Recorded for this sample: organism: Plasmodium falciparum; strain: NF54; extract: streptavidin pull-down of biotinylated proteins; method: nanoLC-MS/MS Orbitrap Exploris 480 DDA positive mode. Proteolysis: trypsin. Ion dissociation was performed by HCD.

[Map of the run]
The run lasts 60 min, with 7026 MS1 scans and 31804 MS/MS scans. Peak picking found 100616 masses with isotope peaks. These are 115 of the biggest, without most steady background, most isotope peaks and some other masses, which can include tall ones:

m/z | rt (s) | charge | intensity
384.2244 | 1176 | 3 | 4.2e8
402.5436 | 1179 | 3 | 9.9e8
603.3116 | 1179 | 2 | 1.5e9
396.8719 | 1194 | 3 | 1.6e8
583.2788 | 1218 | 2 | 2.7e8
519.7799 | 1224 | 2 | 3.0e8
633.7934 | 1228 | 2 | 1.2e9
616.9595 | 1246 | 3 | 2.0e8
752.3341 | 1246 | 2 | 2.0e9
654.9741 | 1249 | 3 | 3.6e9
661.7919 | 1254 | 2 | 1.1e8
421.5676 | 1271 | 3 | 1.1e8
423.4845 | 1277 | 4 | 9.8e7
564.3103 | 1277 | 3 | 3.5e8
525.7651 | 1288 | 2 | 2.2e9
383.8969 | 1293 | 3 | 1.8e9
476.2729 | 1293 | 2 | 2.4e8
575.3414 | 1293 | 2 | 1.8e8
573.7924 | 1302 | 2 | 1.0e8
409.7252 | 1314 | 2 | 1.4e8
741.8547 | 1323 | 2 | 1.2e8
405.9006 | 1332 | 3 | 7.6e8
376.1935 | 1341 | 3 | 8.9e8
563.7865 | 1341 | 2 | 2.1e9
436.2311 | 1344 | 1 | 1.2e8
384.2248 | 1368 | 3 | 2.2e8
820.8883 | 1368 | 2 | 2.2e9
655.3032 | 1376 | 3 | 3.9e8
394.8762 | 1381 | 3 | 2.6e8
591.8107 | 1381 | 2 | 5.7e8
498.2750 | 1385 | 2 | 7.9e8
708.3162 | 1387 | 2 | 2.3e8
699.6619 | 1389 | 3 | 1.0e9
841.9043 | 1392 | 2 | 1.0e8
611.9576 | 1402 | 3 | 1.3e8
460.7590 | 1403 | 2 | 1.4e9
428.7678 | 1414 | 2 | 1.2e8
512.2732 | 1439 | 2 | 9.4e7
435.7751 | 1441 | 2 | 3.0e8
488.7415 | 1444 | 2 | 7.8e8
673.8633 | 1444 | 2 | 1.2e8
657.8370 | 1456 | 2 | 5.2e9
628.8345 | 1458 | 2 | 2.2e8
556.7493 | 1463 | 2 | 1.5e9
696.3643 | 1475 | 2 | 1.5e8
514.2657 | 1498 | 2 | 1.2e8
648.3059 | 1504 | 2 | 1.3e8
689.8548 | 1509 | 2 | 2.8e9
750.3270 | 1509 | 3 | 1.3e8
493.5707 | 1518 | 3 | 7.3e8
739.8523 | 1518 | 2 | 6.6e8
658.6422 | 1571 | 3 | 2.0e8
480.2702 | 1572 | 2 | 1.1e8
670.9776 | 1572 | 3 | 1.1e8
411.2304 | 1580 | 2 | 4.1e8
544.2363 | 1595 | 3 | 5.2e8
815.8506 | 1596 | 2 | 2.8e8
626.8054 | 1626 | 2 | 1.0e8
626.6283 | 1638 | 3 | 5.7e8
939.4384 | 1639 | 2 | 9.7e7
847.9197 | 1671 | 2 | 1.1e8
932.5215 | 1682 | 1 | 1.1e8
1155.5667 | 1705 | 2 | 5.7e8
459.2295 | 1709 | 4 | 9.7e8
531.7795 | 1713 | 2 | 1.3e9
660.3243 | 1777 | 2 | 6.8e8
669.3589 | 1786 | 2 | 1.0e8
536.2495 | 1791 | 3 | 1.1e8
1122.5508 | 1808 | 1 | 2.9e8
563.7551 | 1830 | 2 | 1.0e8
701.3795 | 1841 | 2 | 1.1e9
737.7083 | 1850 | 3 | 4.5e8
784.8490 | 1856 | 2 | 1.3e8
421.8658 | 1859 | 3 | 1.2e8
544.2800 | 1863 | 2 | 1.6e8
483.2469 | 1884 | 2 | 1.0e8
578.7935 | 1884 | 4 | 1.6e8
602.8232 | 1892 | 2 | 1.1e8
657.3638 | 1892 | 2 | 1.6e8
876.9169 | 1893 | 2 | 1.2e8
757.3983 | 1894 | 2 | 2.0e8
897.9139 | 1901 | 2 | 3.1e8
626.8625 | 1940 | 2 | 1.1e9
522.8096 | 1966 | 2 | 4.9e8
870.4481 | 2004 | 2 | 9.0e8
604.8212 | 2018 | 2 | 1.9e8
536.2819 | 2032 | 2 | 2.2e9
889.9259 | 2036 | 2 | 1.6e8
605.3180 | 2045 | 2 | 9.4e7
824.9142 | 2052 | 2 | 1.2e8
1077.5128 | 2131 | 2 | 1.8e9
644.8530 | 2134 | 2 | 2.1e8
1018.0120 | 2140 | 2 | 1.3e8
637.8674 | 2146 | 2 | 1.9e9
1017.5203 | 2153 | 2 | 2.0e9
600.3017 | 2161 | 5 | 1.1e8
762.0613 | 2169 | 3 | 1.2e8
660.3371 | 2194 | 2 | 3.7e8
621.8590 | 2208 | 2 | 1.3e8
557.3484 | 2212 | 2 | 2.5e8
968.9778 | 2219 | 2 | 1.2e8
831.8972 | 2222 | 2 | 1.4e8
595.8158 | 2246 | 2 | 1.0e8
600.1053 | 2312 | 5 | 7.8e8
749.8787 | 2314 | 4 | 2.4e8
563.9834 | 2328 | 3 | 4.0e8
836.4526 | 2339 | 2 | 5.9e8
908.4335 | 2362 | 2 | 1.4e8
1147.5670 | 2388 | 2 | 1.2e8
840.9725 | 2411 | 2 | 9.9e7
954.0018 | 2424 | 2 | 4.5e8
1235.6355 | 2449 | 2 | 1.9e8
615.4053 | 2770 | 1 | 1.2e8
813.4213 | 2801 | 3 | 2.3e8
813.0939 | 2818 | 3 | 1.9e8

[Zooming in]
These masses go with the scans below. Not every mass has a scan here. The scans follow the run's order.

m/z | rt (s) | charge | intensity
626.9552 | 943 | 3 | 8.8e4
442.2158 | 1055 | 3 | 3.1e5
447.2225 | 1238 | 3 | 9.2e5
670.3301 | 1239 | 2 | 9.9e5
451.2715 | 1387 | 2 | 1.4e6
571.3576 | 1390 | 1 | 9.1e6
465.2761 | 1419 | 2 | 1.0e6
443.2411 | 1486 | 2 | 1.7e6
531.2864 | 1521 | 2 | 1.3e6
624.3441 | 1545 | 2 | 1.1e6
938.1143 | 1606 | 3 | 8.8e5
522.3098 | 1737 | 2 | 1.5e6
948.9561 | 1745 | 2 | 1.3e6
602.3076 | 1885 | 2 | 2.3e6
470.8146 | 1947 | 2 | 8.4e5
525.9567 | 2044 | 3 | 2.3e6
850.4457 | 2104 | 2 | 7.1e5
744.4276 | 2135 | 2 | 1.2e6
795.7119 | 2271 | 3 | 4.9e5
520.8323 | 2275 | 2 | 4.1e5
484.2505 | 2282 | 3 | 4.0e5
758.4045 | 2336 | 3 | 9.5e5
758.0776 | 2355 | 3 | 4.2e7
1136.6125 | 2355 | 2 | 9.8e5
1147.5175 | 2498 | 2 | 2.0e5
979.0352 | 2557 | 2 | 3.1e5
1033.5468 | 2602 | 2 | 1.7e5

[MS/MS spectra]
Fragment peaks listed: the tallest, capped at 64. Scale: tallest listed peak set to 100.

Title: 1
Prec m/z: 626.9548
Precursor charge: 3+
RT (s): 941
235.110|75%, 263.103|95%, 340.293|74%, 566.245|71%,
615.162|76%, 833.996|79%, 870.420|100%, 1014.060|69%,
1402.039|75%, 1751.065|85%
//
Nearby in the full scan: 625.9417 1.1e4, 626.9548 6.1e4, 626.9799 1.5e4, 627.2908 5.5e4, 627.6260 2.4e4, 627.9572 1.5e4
Candidate: FDTTETTNVHQNETNK
Match confidence: 60%
Fragment assignments: a2 at 235.110 | b2 at 263.103 | y7 at 870.420

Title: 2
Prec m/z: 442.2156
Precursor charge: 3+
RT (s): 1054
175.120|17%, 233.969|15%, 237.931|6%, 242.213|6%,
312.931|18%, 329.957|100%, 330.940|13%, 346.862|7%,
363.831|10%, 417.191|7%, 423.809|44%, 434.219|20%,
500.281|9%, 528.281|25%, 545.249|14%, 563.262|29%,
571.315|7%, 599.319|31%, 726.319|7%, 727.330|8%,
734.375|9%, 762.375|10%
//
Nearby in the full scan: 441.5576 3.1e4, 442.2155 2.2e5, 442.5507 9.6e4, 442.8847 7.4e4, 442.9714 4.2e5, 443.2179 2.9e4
Candidate: LREEAYEQMR
Match confidence: 99%
Fragment assignments: y1 at 175.120 | y3-NH3 at 417.191 | y3 at 434.219 | a4 at 500.281 | b4 at 528.281 | y4-H2O at 545.249 | y4 at 563.262 | b5 at 599.319 | y5 at 726.319 | b6 at 762.375

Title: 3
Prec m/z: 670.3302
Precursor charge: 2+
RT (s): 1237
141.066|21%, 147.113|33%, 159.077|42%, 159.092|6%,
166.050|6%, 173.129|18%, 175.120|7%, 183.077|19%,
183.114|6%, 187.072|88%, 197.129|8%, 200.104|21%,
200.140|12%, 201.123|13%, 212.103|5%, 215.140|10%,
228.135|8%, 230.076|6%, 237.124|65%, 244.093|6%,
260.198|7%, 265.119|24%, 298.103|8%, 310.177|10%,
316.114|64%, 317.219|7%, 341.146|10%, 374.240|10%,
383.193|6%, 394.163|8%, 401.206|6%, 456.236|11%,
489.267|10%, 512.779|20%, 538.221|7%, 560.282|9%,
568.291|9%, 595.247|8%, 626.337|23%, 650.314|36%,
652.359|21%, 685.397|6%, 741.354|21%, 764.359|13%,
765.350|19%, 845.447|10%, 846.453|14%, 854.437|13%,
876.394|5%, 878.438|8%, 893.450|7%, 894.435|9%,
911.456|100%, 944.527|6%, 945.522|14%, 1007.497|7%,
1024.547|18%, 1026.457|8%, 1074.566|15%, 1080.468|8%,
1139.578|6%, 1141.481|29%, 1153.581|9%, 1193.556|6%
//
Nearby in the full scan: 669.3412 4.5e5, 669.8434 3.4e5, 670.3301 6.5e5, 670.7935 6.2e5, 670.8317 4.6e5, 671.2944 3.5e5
Candidate: GEEIGLDHDNIK
Match confidence: 99%
Fragment assignments: y1 at 147.113 | a2 at 159.077 | b2 at 187.072 | int NI-CO at 200.140 | int NI at 228.135 | int DN at 230.076 | y2 at 260.198 | b3-H2O at 298.103 | b3 at 316.114 | y3 at 374.240 | y8++ at 456.236 | y4 at 489.267 | y9++ at 512.779 | y10-H2O++ at 568.291 | y5 at 626.337 | y6 at 741.354 | y7 at 854.437 | y8-H2O at 893.450 | y8-NH3 at 894.435 | y8 at 911.456 | y9 at 1024.547 | b10 at 1080.468 | y10 at 1153.581 | b11 at 1193.556
Likely co-fragmented peptide: AQDDFNPNEYK (2+, m/z 670.79): b2 at 200.104 | y2 at 310.177 | y5 at 650.314 | y6 at 764.359 | y8 at 1026.457 | y9 at 1141.481

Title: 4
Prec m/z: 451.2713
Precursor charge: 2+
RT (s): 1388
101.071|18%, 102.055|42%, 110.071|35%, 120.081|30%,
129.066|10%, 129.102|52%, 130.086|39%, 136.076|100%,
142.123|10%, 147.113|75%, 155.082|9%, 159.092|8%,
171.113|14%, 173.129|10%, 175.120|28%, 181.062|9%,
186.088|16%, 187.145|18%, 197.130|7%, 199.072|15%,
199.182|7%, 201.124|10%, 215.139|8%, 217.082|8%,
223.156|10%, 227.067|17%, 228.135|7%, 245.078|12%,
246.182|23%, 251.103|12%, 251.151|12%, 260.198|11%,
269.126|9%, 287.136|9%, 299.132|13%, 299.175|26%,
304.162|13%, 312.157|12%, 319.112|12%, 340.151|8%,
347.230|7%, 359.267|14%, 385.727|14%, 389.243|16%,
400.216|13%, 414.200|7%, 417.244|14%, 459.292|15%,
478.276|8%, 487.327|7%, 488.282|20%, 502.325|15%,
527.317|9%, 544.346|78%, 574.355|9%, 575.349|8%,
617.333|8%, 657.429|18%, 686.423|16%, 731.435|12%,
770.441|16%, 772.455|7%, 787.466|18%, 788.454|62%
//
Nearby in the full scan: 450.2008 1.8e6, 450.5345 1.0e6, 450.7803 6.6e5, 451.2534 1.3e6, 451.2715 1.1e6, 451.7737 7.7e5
Candidate: IGTQLLEK
Match confidence: 95%
Fragment assignments: imm. Q at 101.071 | imm. E at 102.055 | y1-H2O at 129.102 | y1-NH3 at 130.086 | y1 at 147.113 | b2 at 171.113 | int GTQ-H2O at 269.126 | int GTQ at 287.136 | y7-H2O++ at 385.727 | y3 at 389.243 | b4 at 400.216 | y4 at 502.325 | y6 at 731.435 | y7-H2O at 770.441 | y7 at 788.454
Likely co-fragmented peptide: EDIGQIVK (2+, m/z 451.25): b2 at 245.078 | y2 at 246.182 | y3 at 359.267 | y4 at 487.327 | y5 at 544.346 | y6 at 657.429 | y7 at 772.455

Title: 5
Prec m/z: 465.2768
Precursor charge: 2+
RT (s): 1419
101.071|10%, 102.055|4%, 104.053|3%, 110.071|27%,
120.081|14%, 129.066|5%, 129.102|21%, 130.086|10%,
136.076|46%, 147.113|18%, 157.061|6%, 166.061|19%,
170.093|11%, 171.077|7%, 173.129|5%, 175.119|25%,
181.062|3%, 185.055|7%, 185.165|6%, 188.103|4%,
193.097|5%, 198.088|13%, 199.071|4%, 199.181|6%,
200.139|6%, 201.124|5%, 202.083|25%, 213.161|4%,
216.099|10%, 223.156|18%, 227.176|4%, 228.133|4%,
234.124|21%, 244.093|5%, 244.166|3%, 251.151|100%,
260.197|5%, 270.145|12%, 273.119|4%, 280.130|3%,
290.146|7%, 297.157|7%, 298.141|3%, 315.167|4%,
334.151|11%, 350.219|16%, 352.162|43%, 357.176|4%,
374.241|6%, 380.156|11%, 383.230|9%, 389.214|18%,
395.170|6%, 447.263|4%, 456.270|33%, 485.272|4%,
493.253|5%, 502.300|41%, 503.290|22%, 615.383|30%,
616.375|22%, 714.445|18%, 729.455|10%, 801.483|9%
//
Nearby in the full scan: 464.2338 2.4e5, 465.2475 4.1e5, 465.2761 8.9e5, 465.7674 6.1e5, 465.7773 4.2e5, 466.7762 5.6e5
Candidate: QSVILVDR
Match confidence: 99%
Fragment assignments: a1 at 101.071 | y1 at 175.119 | a2 at 188.103 | b2-H2O at 198.088 | b2-NH3 at 199.071 | b2 at 216.099 | y2-NH3 at 273.119 | y2 at 290.146 | b3-H2O at 297.157 | b3-NH3 at 298.141 | b3 at 315.167 | y3 at 389.214 | prec-H2O++ at 456.270 | y4-NH3 at 485.272 | y4 at 502.300 | y5 at 615.383 | y6 at 714.445 | y7 at 801.483

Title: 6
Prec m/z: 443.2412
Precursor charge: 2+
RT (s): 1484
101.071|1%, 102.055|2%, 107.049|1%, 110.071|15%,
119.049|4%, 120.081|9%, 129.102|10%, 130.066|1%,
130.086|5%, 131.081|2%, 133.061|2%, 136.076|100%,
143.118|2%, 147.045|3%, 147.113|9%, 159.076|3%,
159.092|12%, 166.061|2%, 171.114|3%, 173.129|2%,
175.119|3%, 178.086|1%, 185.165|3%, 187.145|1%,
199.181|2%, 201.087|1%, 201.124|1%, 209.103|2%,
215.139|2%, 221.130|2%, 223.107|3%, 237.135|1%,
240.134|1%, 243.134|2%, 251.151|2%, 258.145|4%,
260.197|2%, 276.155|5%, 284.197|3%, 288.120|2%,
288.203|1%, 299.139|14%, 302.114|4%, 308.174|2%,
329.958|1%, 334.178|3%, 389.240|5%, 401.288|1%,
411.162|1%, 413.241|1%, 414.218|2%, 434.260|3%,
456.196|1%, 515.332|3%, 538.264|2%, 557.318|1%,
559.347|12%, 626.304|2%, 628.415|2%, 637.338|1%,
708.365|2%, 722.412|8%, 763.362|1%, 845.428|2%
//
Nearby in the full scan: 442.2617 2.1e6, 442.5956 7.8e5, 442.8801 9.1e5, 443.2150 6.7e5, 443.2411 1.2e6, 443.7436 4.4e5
Candidate: YYGILEK
Match confidence: 99%
Fragment assignments: imm. E at 102.055 | y1-H2O at 129.102 | y1-NH3 at 130.086 | imm. Y at 136.076 | int GI-CO at 143.118 | y1 at 147.113 | int GI at 171.114 | int LE-CO at 215.139 | int LE at 243.134 | y2-H2O at 258.145 | y2 at 276.155 | int GIL at 284.197 | a2 at 299.139 | int YGI at 334.178 | y3 at 389.240 | int GILE at 413.241 | y5 at 559.347 | y6 at 722.412

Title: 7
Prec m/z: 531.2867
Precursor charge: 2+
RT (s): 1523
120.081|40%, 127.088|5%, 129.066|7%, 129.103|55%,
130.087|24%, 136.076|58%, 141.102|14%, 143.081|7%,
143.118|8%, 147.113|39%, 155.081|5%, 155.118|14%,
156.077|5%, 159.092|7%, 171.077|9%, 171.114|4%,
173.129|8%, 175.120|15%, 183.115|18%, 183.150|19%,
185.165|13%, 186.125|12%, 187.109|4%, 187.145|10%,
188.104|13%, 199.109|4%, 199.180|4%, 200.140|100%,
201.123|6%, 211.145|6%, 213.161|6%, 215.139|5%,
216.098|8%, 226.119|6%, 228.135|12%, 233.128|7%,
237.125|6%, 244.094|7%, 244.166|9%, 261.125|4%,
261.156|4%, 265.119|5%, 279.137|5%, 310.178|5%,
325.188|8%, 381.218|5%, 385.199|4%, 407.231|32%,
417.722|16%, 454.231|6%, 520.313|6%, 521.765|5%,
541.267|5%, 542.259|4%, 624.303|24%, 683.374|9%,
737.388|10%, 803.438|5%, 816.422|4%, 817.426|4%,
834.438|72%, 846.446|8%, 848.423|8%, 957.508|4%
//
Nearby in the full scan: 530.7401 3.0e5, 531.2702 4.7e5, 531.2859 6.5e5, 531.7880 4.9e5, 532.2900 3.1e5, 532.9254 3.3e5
Candidate: NIPINESFK
Match confidence: 99%
Fragment assignments: imm. F at 120.081 | y1-H2O at 129.103 | y1-NH3 at 130.087 | y1 at 147.113 | int IP-CO at 183.150 | a2 at 200.140 | int IP at 211.145 | int NE-CO at 216.098 | b2 at 228.135 | int NE at 244.094 | b3 at 325.188 | y3 at 381.218 | y7++ at 417.722 | int PINE at 454.231 | int PINES at 541.267 | y5 at 624.303 | y6 at 737.388 | y7-H2O at 816.422 | y7-H2O M+1 at 817.426 | y7 at 834.438

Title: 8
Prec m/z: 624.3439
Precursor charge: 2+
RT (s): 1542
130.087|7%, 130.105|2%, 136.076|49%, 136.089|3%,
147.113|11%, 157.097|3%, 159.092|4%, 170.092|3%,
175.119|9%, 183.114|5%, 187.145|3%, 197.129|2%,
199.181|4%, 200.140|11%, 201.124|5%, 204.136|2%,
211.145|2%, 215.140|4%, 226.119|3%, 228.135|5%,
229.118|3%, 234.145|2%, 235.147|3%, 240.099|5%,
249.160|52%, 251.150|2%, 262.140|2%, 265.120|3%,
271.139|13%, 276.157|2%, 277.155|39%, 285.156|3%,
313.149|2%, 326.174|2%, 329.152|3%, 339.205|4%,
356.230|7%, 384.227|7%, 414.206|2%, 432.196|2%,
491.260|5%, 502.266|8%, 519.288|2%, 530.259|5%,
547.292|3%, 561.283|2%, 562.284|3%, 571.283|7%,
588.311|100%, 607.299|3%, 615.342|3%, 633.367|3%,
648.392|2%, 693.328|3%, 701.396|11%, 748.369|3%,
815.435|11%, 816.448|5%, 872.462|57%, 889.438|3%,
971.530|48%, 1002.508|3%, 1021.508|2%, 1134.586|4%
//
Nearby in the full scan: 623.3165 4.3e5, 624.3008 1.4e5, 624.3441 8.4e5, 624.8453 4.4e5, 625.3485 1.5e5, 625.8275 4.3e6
Candidate: LYVGNIPGSATR
Match confidence: 99%
Fragment assignments: imm. Y at 136.076 | int VG at 157.097 | y1 at 175.119 | int NI-CO at 200.140 | int IP at 211.145 | int NI at 228.135 | a2 at 249.160 | int VGN at 271.139 | b2 at 277.155 | int GNI at 285.156 | int PGSA at 313.149 | int VGNI at 384.227 | y5 at 491.260 | b5-NH3 at 530.259 | b5 at 547.292 | y6-NH3 at 571.283 | y6 at 588.311 | prec-H2O++ at 615.342 | y7 at 701.396 | y8 at 815.435 | y9 at 872.462 | y10 at 971.530 | y11 at 1134.586

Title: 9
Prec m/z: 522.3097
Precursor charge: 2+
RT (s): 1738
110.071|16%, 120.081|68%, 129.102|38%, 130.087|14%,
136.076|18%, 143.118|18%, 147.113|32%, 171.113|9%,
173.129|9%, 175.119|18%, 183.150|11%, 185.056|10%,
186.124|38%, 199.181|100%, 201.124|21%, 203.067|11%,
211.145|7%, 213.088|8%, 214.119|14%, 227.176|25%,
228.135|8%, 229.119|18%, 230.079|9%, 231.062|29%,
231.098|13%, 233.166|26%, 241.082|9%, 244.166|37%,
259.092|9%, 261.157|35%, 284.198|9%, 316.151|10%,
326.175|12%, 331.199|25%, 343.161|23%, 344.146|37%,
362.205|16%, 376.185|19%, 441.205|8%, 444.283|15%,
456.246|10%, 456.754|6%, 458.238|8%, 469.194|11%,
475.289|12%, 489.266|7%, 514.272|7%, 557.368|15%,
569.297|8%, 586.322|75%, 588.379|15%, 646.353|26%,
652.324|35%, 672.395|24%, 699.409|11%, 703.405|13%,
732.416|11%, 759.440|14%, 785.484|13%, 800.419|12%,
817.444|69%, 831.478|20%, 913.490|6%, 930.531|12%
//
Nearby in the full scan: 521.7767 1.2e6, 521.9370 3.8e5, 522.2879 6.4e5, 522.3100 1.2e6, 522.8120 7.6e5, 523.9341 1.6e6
Candidate: LINDLLNTK
Match confidence: 99%
Fragment assignments: y1-H2O at 129.102 | y1-NH3 at 130.087 | y1 at 147.113 | a2 at 199.181 | b2 at 227.176 | int IND at 343.161 | y3 at 362.205 | b4 at 456.246 | y4 at 475.289 | y5 at 588.379 | y6 at 703.405 | y7-NH3 at 800.419 | y7 at 817.444 | y8 at 930.531
Likely co-fragmented peptide: EELDILSPK (2+, m/z 522.29): y2 at 244.166 | b2 at 259.092 | y3 at 331.199 | y4 at 444.283 | y5 at 557.368 | y6 at 672.395 | y7 at 785.484

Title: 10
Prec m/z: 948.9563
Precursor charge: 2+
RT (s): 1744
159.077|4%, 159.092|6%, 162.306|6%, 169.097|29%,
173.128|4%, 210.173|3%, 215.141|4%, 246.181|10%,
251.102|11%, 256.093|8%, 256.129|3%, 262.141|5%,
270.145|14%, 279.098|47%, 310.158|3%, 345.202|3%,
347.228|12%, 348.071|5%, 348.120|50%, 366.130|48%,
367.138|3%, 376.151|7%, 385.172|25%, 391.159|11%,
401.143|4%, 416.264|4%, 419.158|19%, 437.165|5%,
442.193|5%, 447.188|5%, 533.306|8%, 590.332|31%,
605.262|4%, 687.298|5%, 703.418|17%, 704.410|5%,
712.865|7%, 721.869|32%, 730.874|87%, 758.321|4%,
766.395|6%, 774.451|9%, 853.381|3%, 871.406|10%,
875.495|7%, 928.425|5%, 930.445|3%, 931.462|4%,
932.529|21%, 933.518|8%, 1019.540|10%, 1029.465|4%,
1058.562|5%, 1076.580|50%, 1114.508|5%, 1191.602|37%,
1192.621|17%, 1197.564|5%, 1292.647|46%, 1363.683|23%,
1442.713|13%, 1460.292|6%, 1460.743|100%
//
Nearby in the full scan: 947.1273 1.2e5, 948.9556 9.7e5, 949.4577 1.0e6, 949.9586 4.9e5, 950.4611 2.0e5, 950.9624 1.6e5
Candidate: unknown

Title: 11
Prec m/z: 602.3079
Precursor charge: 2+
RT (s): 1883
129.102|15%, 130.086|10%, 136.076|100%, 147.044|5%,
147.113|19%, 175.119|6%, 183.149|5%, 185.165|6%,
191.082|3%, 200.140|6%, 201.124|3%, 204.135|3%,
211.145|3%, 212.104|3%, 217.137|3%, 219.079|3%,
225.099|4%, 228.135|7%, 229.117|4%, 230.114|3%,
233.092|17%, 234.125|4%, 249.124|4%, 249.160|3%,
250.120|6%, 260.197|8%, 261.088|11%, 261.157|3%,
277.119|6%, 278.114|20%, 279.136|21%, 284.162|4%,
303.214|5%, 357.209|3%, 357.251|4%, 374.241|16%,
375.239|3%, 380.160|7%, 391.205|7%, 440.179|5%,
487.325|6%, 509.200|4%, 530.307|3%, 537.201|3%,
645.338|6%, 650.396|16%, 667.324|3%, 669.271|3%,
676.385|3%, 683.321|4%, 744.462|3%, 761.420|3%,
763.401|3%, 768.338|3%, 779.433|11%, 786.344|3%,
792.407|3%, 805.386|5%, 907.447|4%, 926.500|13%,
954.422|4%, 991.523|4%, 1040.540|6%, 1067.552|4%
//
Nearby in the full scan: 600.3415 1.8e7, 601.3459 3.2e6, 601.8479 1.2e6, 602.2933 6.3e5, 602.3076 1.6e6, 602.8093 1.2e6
Candidate: YNFEYINIK
Match confidence: 99%
Fragment assignments: y1-H2O at 129.102 | y1-NH3 at 130.086 | imm. Y at 136.076 | y1 at 147.113 | int IN-CO at 200.140 | int IN at 228.135 | int FE-CO at 249.124 | a2 at 250.120 | y2 at 260.197 | b2-NH3 at 261.088 | int FE at 277.119 | b2 at 278.114 | y3 at 374.241 | y4 at 487.325 | b4-NH3 at 537.201 | y6-H2O at 761.420 | y6 at 779.433 | y7 at 926.500 | y8 at 1040.540

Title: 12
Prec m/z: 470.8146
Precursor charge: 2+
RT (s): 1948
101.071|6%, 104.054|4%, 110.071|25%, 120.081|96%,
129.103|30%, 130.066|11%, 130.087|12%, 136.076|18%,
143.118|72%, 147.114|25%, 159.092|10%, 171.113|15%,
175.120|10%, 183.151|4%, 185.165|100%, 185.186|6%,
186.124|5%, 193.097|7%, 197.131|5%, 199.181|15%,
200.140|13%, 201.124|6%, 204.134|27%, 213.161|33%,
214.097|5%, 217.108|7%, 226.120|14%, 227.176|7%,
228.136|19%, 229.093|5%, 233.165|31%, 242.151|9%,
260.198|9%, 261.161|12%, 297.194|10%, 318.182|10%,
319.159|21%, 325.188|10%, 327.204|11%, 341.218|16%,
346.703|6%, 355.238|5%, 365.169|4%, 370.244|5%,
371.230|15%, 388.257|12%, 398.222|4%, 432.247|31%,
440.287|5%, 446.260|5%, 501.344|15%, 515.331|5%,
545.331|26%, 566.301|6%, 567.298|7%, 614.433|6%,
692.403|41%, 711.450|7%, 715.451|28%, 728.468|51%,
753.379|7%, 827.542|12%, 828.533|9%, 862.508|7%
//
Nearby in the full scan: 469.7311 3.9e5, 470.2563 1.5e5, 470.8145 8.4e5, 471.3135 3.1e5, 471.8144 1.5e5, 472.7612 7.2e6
Candidate: LVNLIQIK
Match confidence: 99%
Fragment assignments: imm. Q at 101.071 | y1-H2O at 129.103 | y1-NH3 at 130.087 | y1 at 147.114 | a2 at 185.165 | b2 at 213.161 | y2 at 260.198 | b3 at 327.204 | int NLI at 341.218 | int LIQ at 355.238 | y3-H2O at 370.244 | y3-NH3 at 371.230 | y3 at 388.257 | b4 at 440.287 | y4 at 501.344 | y6 at 728.468 | y7 at 827.542

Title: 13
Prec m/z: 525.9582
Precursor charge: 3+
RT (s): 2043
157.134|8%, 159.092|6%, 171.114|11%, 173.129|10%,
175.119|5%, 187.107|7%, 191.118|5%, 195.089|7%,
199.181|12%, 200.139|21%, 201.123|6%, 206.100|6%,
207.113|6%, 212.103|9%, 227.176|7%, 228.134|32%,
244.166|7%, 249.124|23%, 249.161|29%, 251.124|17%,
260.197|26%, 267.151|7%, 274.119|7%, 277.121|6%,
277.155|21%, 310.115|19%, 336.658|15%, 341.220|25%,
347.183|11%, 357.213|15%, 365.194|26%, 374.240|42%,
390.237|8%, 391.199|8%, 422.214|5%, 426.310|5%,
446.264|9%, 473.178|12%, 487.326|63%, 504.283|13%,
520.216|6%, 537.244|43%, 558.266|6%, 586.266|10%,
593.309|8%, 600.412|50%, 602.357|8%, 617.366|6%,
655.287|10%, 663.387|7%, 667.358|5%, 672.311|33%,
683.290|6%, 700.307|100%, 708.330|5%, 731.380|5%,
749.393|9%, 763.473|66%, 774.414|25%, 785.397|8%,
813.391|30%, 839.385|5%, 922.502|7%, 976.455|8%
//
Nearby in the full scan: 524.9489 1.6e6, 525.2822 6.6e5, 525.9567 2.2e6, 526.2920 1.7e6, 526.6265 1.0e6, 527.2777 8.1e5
Candidate: NIHGDYIYLINLK
Match confidence: 99%
Fragment assignments: int HG at 195.089 | int LI-CO at 199.181 | a2 at 200.139 | int LI at 227.176 | b2 at 228.134 | y4++ at 244.166 | int YI-CO at 249.161 | y2 at 260.197 | int YI at 277.155 | int HGD at 310.115 | int LIN at 341.220 | b3-H2O at 347.183 | y3-NH3 at 357.213 | b3 at 365.194 | y3 at 374.240 | int IYL at 390.237 | b4 at 422.214 | int HGDY at 473.178 | y4 at 487.326 | int YLIN at 504.283 | b5-NH3 at 520.216 | b5 at 537.244 | y5 at 600.412 | a6 at 672.311 | b6 at 700.307 | y6 at 763.473 | a7 at 785.397 | b7 at 813.391 | b8 at 976.455

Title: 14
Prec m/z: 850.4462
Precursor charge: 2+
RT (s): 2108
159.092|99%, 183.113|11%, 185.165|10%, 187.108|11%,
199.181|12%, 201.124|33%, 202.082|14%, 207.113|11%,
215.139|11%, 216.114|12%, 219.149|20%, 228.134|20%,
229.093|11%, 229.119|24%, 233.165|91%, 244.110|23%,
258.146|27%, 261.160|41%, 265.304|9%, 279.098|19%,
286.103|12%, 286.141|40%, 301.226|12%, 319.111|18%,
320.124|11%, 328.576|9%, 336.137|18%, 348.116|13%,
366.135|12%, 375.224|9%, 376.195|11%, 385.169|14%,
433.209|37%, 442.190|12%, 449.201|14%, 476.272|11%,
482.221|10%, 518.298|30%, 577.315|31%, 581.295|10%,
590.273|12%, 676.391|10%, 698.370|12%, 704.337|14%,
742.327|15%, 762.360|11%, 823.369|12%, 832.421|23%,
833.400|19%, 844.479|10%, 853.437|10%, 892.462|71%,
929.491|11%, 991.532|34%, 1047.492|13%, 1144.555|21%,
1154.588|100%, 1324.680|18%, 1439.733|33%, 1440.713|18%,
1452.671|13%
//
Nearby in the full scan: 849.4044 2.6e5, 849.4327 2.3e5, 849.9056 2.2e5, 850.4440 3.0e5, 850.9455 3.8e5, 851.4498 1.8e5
Candidate: FLDGIYVSEVTTVEK
Match confidence: 99%
Fragment assignments: a2 at 233.165 | y2-H2O at 258.146 | b2 at 261.160 | int LDG at 286.141 | y3 at 375.224 | b4 at 433.209 | int DGIY at 449.201 | y4 at 476.272 | y5 at 577.315 | y6 at 676.391 | y8 at 892.462 | y9 at 991.532 | y10 at 1154.588 | y13 at 1439.733

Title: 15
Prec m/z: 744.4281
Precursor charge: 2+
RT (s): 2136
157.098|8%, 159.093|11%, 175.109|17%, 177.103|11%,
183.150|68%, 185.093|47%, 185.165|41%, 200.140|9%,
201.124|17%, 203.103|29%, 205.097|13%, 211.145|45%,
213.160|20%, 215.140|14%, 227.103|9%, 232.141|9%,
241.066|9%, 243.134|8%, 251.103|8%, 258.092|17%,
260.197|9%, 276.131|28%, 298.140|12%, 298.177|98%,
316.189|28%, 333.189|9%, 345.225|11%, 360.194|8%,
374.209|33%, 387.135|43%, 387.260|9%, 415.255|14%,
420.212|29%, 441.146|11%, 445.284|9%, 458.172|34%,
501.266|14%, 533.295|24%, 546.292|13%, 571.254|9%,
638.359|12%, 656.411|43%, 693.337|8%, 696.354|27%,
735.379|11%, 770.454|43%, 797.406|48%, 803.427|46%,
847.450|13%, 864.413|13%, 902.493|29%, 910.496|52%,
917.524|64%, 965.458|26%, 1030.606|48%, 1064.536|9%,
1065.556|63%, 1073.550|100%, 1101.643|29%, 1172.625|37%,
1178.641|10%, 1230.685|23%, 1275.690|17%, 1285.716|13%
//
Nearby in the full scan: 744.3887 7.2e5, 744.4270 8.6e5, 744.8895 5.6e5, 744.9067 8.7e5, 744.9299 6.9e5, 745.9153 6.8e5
Candidate: IVPIYVGSIGNDLK
Match confidence: 99%
Fragment assignments: a2 at 185.165 | b2 at 213.160 | y2 at 260.197 | y5 at 546.292 | y8 at 803.427 | y9 at 902.493 | y10 at 1065.556 | y11 at 1178.641 | y12 at 1275.690
Likely co-fragmented peptide: C[Carbamidomethyl]PEALFNPTLIGR (2+, m/z 744.39): y2 at 232.141 | b2 at 258.092 | y3 at 345.225 | b3 at 387.135 | b4 at 458.172 | b5 at 571.254 | y6 at 656.411 | y7 at 770.454 | y8 at 917.524 | y9 at 1030.606 | y10 at 1101.643 | y11 at 1230.685

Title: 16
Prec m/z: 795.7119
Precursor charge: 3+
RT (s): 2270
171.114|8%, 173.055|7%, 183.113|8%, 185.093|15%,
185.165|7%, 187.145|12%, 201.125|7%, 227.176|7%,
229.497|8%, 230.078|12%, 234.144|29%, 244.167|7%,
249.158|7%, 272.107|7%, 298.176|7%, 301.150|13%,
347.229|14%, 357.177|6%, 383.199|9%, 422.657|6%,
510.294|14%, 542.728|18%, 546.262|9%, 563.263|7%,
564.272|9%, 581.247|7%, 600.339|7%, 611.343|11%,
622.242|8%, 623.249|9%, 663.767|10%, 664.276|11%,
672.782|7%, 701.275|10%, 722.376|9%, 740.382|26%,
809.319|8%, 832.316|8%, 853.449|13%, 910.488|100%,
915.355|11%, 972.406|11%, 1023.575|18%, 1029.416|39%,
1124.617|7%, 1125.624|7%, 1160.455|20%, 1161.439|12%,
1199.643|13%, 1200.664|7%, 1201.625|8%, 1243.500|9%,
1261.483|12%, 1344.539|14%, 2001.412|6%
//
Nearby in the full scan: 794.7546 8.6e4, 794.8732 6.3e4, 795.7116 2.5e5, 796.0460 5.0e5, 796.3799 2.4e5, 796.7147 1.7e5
Candidate: N[Deamidated]GGVPHDMYGMTTLGIETYISK
Match confidence: 98%
Fragment assignments: int LG at 171.114 | b2 at 173.055 | int IS-H2O at 183.113 | int IS at 201.125 | b3 at 230.078 | y2 at 234.144 | y3 at 347.229 | y4 at 510.294 | b6 at 563.263 | y5 at 611.343 | b12-H2O++ at 622.242 | b13-H2O++ at 672.782 | int PHDMYG at 701.275 | y6-H2O at 722.376 | y6 at 740.382 | b8 at 809.319 | y8 at 910.488 | b9 at 972.406 | y9 at 1023.575 | b10 at 1029.416 | y10 at 1124.617 | y10 M+1 at 1125.624 | b11 at 1160.455 | b12-H2O at 1243.500 | b12 at 1261.483 | b13-H2O at 1344.539

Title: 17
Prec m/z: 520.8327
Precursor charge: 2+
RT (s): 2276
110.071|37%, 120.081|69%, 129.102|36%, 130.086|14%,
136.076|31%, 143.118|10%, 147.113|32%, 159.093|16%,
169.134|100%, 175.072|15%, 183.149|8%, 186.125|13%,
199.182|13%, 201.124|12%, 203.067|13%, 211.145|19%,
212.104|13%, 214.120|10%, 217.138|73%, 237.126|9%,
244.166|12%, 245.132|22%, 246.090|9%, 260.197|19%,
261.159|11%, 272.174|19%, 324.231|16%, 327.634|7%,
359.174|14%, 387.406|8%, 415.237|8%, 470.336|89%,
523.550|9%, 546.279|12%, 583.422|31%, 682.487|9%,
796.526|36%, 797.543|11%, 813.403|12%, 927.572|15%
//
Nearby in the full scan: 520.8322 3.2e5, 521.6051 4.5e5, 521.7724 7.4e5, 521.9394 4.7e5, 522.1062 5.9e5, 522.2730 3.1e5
Candidate: LMNVIPLIK
Match confidence: 99%
Fragment assignments: y1-H2O at 129.102 | y1-NH3 at 130.086 | y1 at 147.113 | a2 at 217.138 | b2 at 245.132 | y2 at 260.197 | int IPL at 324.231 | b3 at 359.174 | y4 at 470.336 | y5 at 583.422 | y6 at 682.487 | y7 at 796.526 | y8 at 927.572

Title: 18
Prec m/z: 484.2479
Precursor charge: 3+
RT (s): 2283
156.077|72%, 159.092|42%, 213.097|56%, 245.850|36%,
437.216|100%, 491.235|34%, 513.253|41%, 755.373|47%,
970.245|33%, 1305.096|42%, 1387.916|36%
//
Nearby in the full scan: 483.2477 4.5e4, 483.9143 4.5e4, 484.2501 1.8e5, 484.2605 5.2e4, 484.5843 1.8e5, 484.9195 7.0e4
Candidate: DLHFLEELQLGH
Match confidence: 85%
Fragment assignments: y1 at 156.077 | y2 at 213.097 | y4-NH3 at 437.216 | b4 at 513.253 | b6 at 755.373

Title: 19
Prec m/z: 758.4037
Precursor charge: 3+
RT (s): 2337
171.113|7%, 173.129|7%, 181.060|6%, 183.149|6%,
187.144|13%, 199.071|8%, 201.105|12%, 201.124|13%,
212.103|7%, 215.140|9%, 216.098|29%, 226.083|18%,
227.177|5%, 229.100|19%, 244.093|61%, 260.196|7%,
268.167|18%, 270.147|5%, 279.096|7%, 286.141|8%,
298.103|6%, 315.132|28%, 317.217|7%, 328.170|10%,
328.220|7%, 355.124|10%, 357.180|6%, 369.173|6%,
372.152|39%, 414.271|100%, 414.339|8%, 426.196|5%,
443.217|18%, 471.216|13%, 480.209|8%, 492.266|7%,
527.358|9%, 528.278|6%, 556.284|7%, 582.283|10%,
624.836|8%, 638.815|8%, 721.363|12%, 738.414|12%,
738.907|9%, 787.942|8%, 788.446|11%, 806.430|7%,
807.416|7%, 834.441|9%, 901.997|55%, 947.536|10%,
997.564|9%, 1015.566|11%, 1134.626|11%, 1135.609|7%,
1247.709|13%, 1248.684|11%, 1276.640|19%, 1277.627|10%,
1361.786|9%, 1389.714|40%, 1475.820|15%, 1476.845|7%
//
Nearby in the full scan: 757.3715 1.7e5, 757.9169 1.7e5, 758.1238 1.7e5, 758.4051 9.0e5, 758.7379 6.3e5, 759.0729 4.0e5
Candidate: NEAGVPMVN[Deamidated]LLHNENIIPGIK
Match confidence: 85%
Fragment assignments: int GI at 171.113 | int PM-CO at 201.105 | a2 at 216.098 | b2-H2O at 226.083 | int LL at 227.177 | int PM at 229.100 | b2 at 244.093 | y2 at 260.196 | int IPG at 268.167 | b3-NH3 at 298.103 | b3 at 315.132 | y3 at 317.217 | int VPM at 328.170 | b4-NH3 at 355.124 | int ENI at 357.180 | b4 at 372.152 | y4 at 414.271 | b5 at 471.216 | y5 at 527.358 | int PMVN[Deamidated]L at 556.284 | b12++ at 638.815 | y13++ at 738.414 | y14++ at 787.942 | y14++ M+1 at 788.446 | y16++ at 901.997 | y9 at 997.564 | y19++ at 1015.566 | y10 at 1134.626 | y11 at 1247.709 | b12 at 1276.640 | y13 at 1475.820

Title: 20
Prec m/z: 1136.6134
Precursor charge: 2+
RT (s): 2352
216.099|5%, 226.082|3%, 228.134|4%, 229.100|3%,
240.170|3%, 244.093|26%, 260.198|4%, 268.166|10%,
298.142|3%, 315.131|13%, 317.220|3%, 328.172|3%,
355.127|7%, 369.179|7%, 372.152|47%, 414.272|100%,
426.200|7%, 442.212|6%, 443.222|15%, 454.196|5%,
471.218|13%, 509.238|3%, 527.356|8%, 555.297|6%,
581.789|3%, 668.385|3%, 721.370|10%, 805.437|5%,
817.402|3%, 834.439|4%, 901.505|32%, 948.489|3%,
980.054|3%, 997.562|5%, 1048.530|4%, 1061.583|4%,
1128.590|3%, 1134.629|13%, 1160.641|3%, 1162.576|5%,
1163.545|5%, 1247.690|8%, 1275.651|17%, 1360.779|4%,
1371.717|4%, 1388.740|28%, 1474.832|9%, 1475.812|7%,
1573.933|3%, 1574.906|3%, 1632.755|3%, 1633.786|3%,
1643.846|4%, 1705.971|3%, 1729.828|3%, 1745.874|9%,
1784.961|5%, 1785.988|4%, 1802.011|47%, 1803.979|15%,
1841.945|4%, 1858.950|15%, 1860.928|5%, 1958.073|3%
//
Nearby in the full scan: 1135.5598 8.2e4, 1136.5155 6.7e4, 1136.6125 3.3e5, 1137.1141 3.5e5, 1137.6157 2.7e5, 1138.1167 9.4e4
Compared with scan 19, this peptide measures about 0.98 Da lighter. The peaks in common include scan 19's b5, y2, y3, y4, y5, y9, y10 and y11. Moved by the same mass, divided by the ion's charge: that scan's b12 to 1275.651, y13 to 1474.832, y16++ to 901.505.
Candidate: NEAGVPMVNLLHNENIIPGIK
Match confidence: 99%
Fragment assignments: a2 at 216.099 | b2-H2O at 226.082 | int NL at 228.134 | int PM at 229.100 | b2 at 244.093 | y2 at 260.198 | int IPG at 268.166 | b3 at 315.131 | y3 at 317.220 | int VPM at 328.172 | b4-NH3 at 355.127 | b4 at 372.152 | y4 at 414.272 | int PMVN at 442.212 | b5-NH3 at 454.196 | b5 at 471.218 | y5 at 527.356 | int PMVNL at 555.297 | int PMVNLL at 668.385 | y16++ at 901.505 | y9 at 997.562 | y10 at 1134.629 | y11 at 1247.690 | b12 at 1275.651 | y12 at 1360.779 | y13 at 1474.832 | y14 at 1573.933 | b15 at 1632.755 | b16 at 1745.874 | y16-NH3 at 1784.961 | y16 at 1802.011 | b17-NH3 at 1841.945 | b17 at 1858.950 | y18 at 1958.073

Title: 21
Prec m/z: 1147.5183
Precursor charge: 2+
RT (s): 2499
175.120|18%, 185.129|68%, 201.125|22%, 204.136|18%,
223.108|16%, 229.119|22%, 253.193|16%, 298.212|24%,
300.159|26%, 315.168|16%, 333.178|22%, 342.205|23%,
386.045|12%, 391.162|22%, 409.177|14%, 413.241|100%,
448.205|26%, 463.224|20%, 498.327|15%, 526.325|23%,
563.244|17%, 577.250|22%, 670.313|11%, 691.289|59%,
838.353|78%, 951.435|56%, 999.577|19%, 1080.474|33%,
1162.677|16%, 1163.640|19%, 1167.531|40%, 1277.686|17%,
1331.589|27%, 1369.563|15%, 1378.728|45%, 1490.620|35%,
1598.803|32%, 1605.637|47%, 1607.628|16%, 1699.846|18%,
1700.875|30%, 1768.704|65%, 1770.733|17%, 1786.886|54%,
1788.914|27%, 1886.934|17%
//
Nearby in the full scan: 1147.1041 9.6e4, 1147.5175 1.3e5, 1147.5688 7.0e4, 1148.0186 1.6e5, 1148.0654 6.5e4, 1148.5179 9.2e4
Candidate: no confident match

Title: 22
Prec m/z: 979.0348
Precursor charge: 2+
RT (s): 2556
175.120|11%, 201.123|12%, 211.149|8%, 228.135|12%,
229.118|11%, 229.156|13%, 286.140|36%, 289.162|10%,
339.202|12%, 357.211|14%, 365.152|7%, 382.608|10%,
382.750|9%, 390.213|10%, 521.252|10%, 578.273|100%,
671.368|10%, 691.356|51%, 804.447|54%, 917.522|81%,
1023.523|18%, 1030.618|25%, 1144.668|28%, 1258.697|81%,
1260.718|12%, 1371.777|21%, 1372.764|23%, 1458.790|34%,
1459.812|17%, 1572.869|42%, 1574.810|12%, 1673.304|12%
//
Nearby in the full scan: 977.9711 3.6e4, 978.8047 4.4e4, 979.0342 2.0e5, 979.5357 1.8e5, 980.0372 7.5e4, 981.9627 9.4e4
Candidate: IDGVNSLNNILLIGMTNR
Match confidence: 99%
Fragment assignments: y1 at 175.120 | a2 at 201.123 | int LN at 228.135 | b2 at 229.118 | b3 at 286.140 | y2 at 289.162 | y3 at 390.213 | y4 at 521.252 | y5 at 578.273 | y6 at 691.356 | y7 at 804.447 | y8 at 917.522 | b10-NH3 at 1023.523 | y9 at 1030.618 | y10 at 1144.668 | y11 at 1258.697 | y12 at 1371.777 | y13 at 1458.790 | y14 at 1572.869

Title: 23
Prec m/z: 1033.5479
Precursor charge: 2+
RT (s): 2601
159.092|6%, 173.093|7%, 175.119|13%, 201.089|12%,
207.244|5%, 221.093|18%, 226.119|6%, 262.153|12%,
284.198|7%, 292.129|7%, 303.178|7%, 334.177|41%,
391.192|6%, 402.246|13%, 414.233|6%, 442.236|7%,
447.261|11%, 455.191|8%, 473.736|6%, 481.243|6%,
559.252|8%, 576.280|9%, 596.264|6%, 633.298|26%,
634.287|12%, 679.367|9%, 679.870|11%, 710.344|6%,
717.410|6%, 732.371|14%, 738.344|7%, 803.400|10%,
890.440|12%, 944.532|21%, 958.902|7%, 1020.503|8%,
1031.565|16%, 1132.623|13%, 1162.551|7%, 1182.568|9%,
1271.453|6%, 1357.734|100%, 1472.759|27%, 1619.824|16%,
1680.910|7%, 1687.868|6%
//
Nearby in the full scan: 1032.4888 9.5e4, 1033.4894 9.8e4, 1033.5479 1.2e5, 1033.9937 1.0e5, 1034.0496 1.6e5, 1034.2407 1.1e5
Candidate: YGILFDPQTSGGLMAIVQR
Match confidence: 99%
Fragment assignments: y1 at 175.119 | b2 at 221.093 | int PQ at 226.119 | int GIL at 284.198 | y2 at 303.178 | b3 at 334.177 | y3 at 402.246 | b4 at 447.261 | y13++ at 679.367 | y13++ M+1 at 679.870 | y6 at 717.410 | y9 at 944.532 | y10 at 1031.565 | y11 at 1132.623 | b11-NH3 at 1162.551 | y13 at 1357.734 | y14 at 1472.759 | y15 at 1619.824

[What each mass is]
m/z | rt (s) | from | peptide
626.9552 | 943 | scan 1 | FDTTETTNVHQNETNK (uncertain)
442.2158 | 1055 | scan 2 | LREEAYEQMR
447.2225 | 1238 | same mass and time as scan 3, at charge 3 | GEEIGLDHDNIK
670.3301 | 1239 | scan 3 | GEEIGLDHDNIK
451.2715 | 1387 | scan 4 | IGTQLLEK
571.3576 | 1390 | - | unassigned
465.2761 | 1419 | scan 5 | QSVILVDR
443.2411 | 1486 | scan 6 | YYGILEK
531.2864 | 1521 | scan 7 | NIPINESFK
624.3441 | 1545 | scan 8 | LYVGNIPGSATR
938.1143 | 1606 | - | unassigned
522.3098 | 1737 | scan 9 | LINDLLNTK
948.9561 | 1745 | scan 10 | unassigned
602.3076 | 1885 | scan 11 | YNFEYINIK
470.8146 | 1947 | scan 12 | LVNLIQIK
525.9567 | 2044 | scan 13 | NIHGDYIYLINLK
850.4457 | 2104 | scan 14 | FLDGIYVSEVTTVEK
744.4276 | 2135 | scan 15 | IVPIYVGSIGNDLK
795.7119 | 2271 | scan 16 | N[Deamidated]GGVPHDMYGMTTLGIETYISK
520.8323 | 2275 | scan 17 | LMNVIPLIK
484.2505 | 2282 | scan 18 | DLHFLEELQLGH
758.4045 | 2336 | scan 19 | NEAGVPMVN[Deamidated]LLHNENIIPGIK
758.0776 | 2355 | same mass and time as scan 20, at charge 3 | NEAGVPMVNLLHNENIIPGIK
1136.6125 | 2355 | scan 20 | NEAGVPMVNLLHNENIIPGIK
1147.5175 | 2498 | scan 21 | unassigned
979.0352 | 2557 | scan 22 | IDGVNSLNNILLIGMTNR
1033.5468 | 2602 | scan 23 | YGILFDPQTSGGLMAIVQR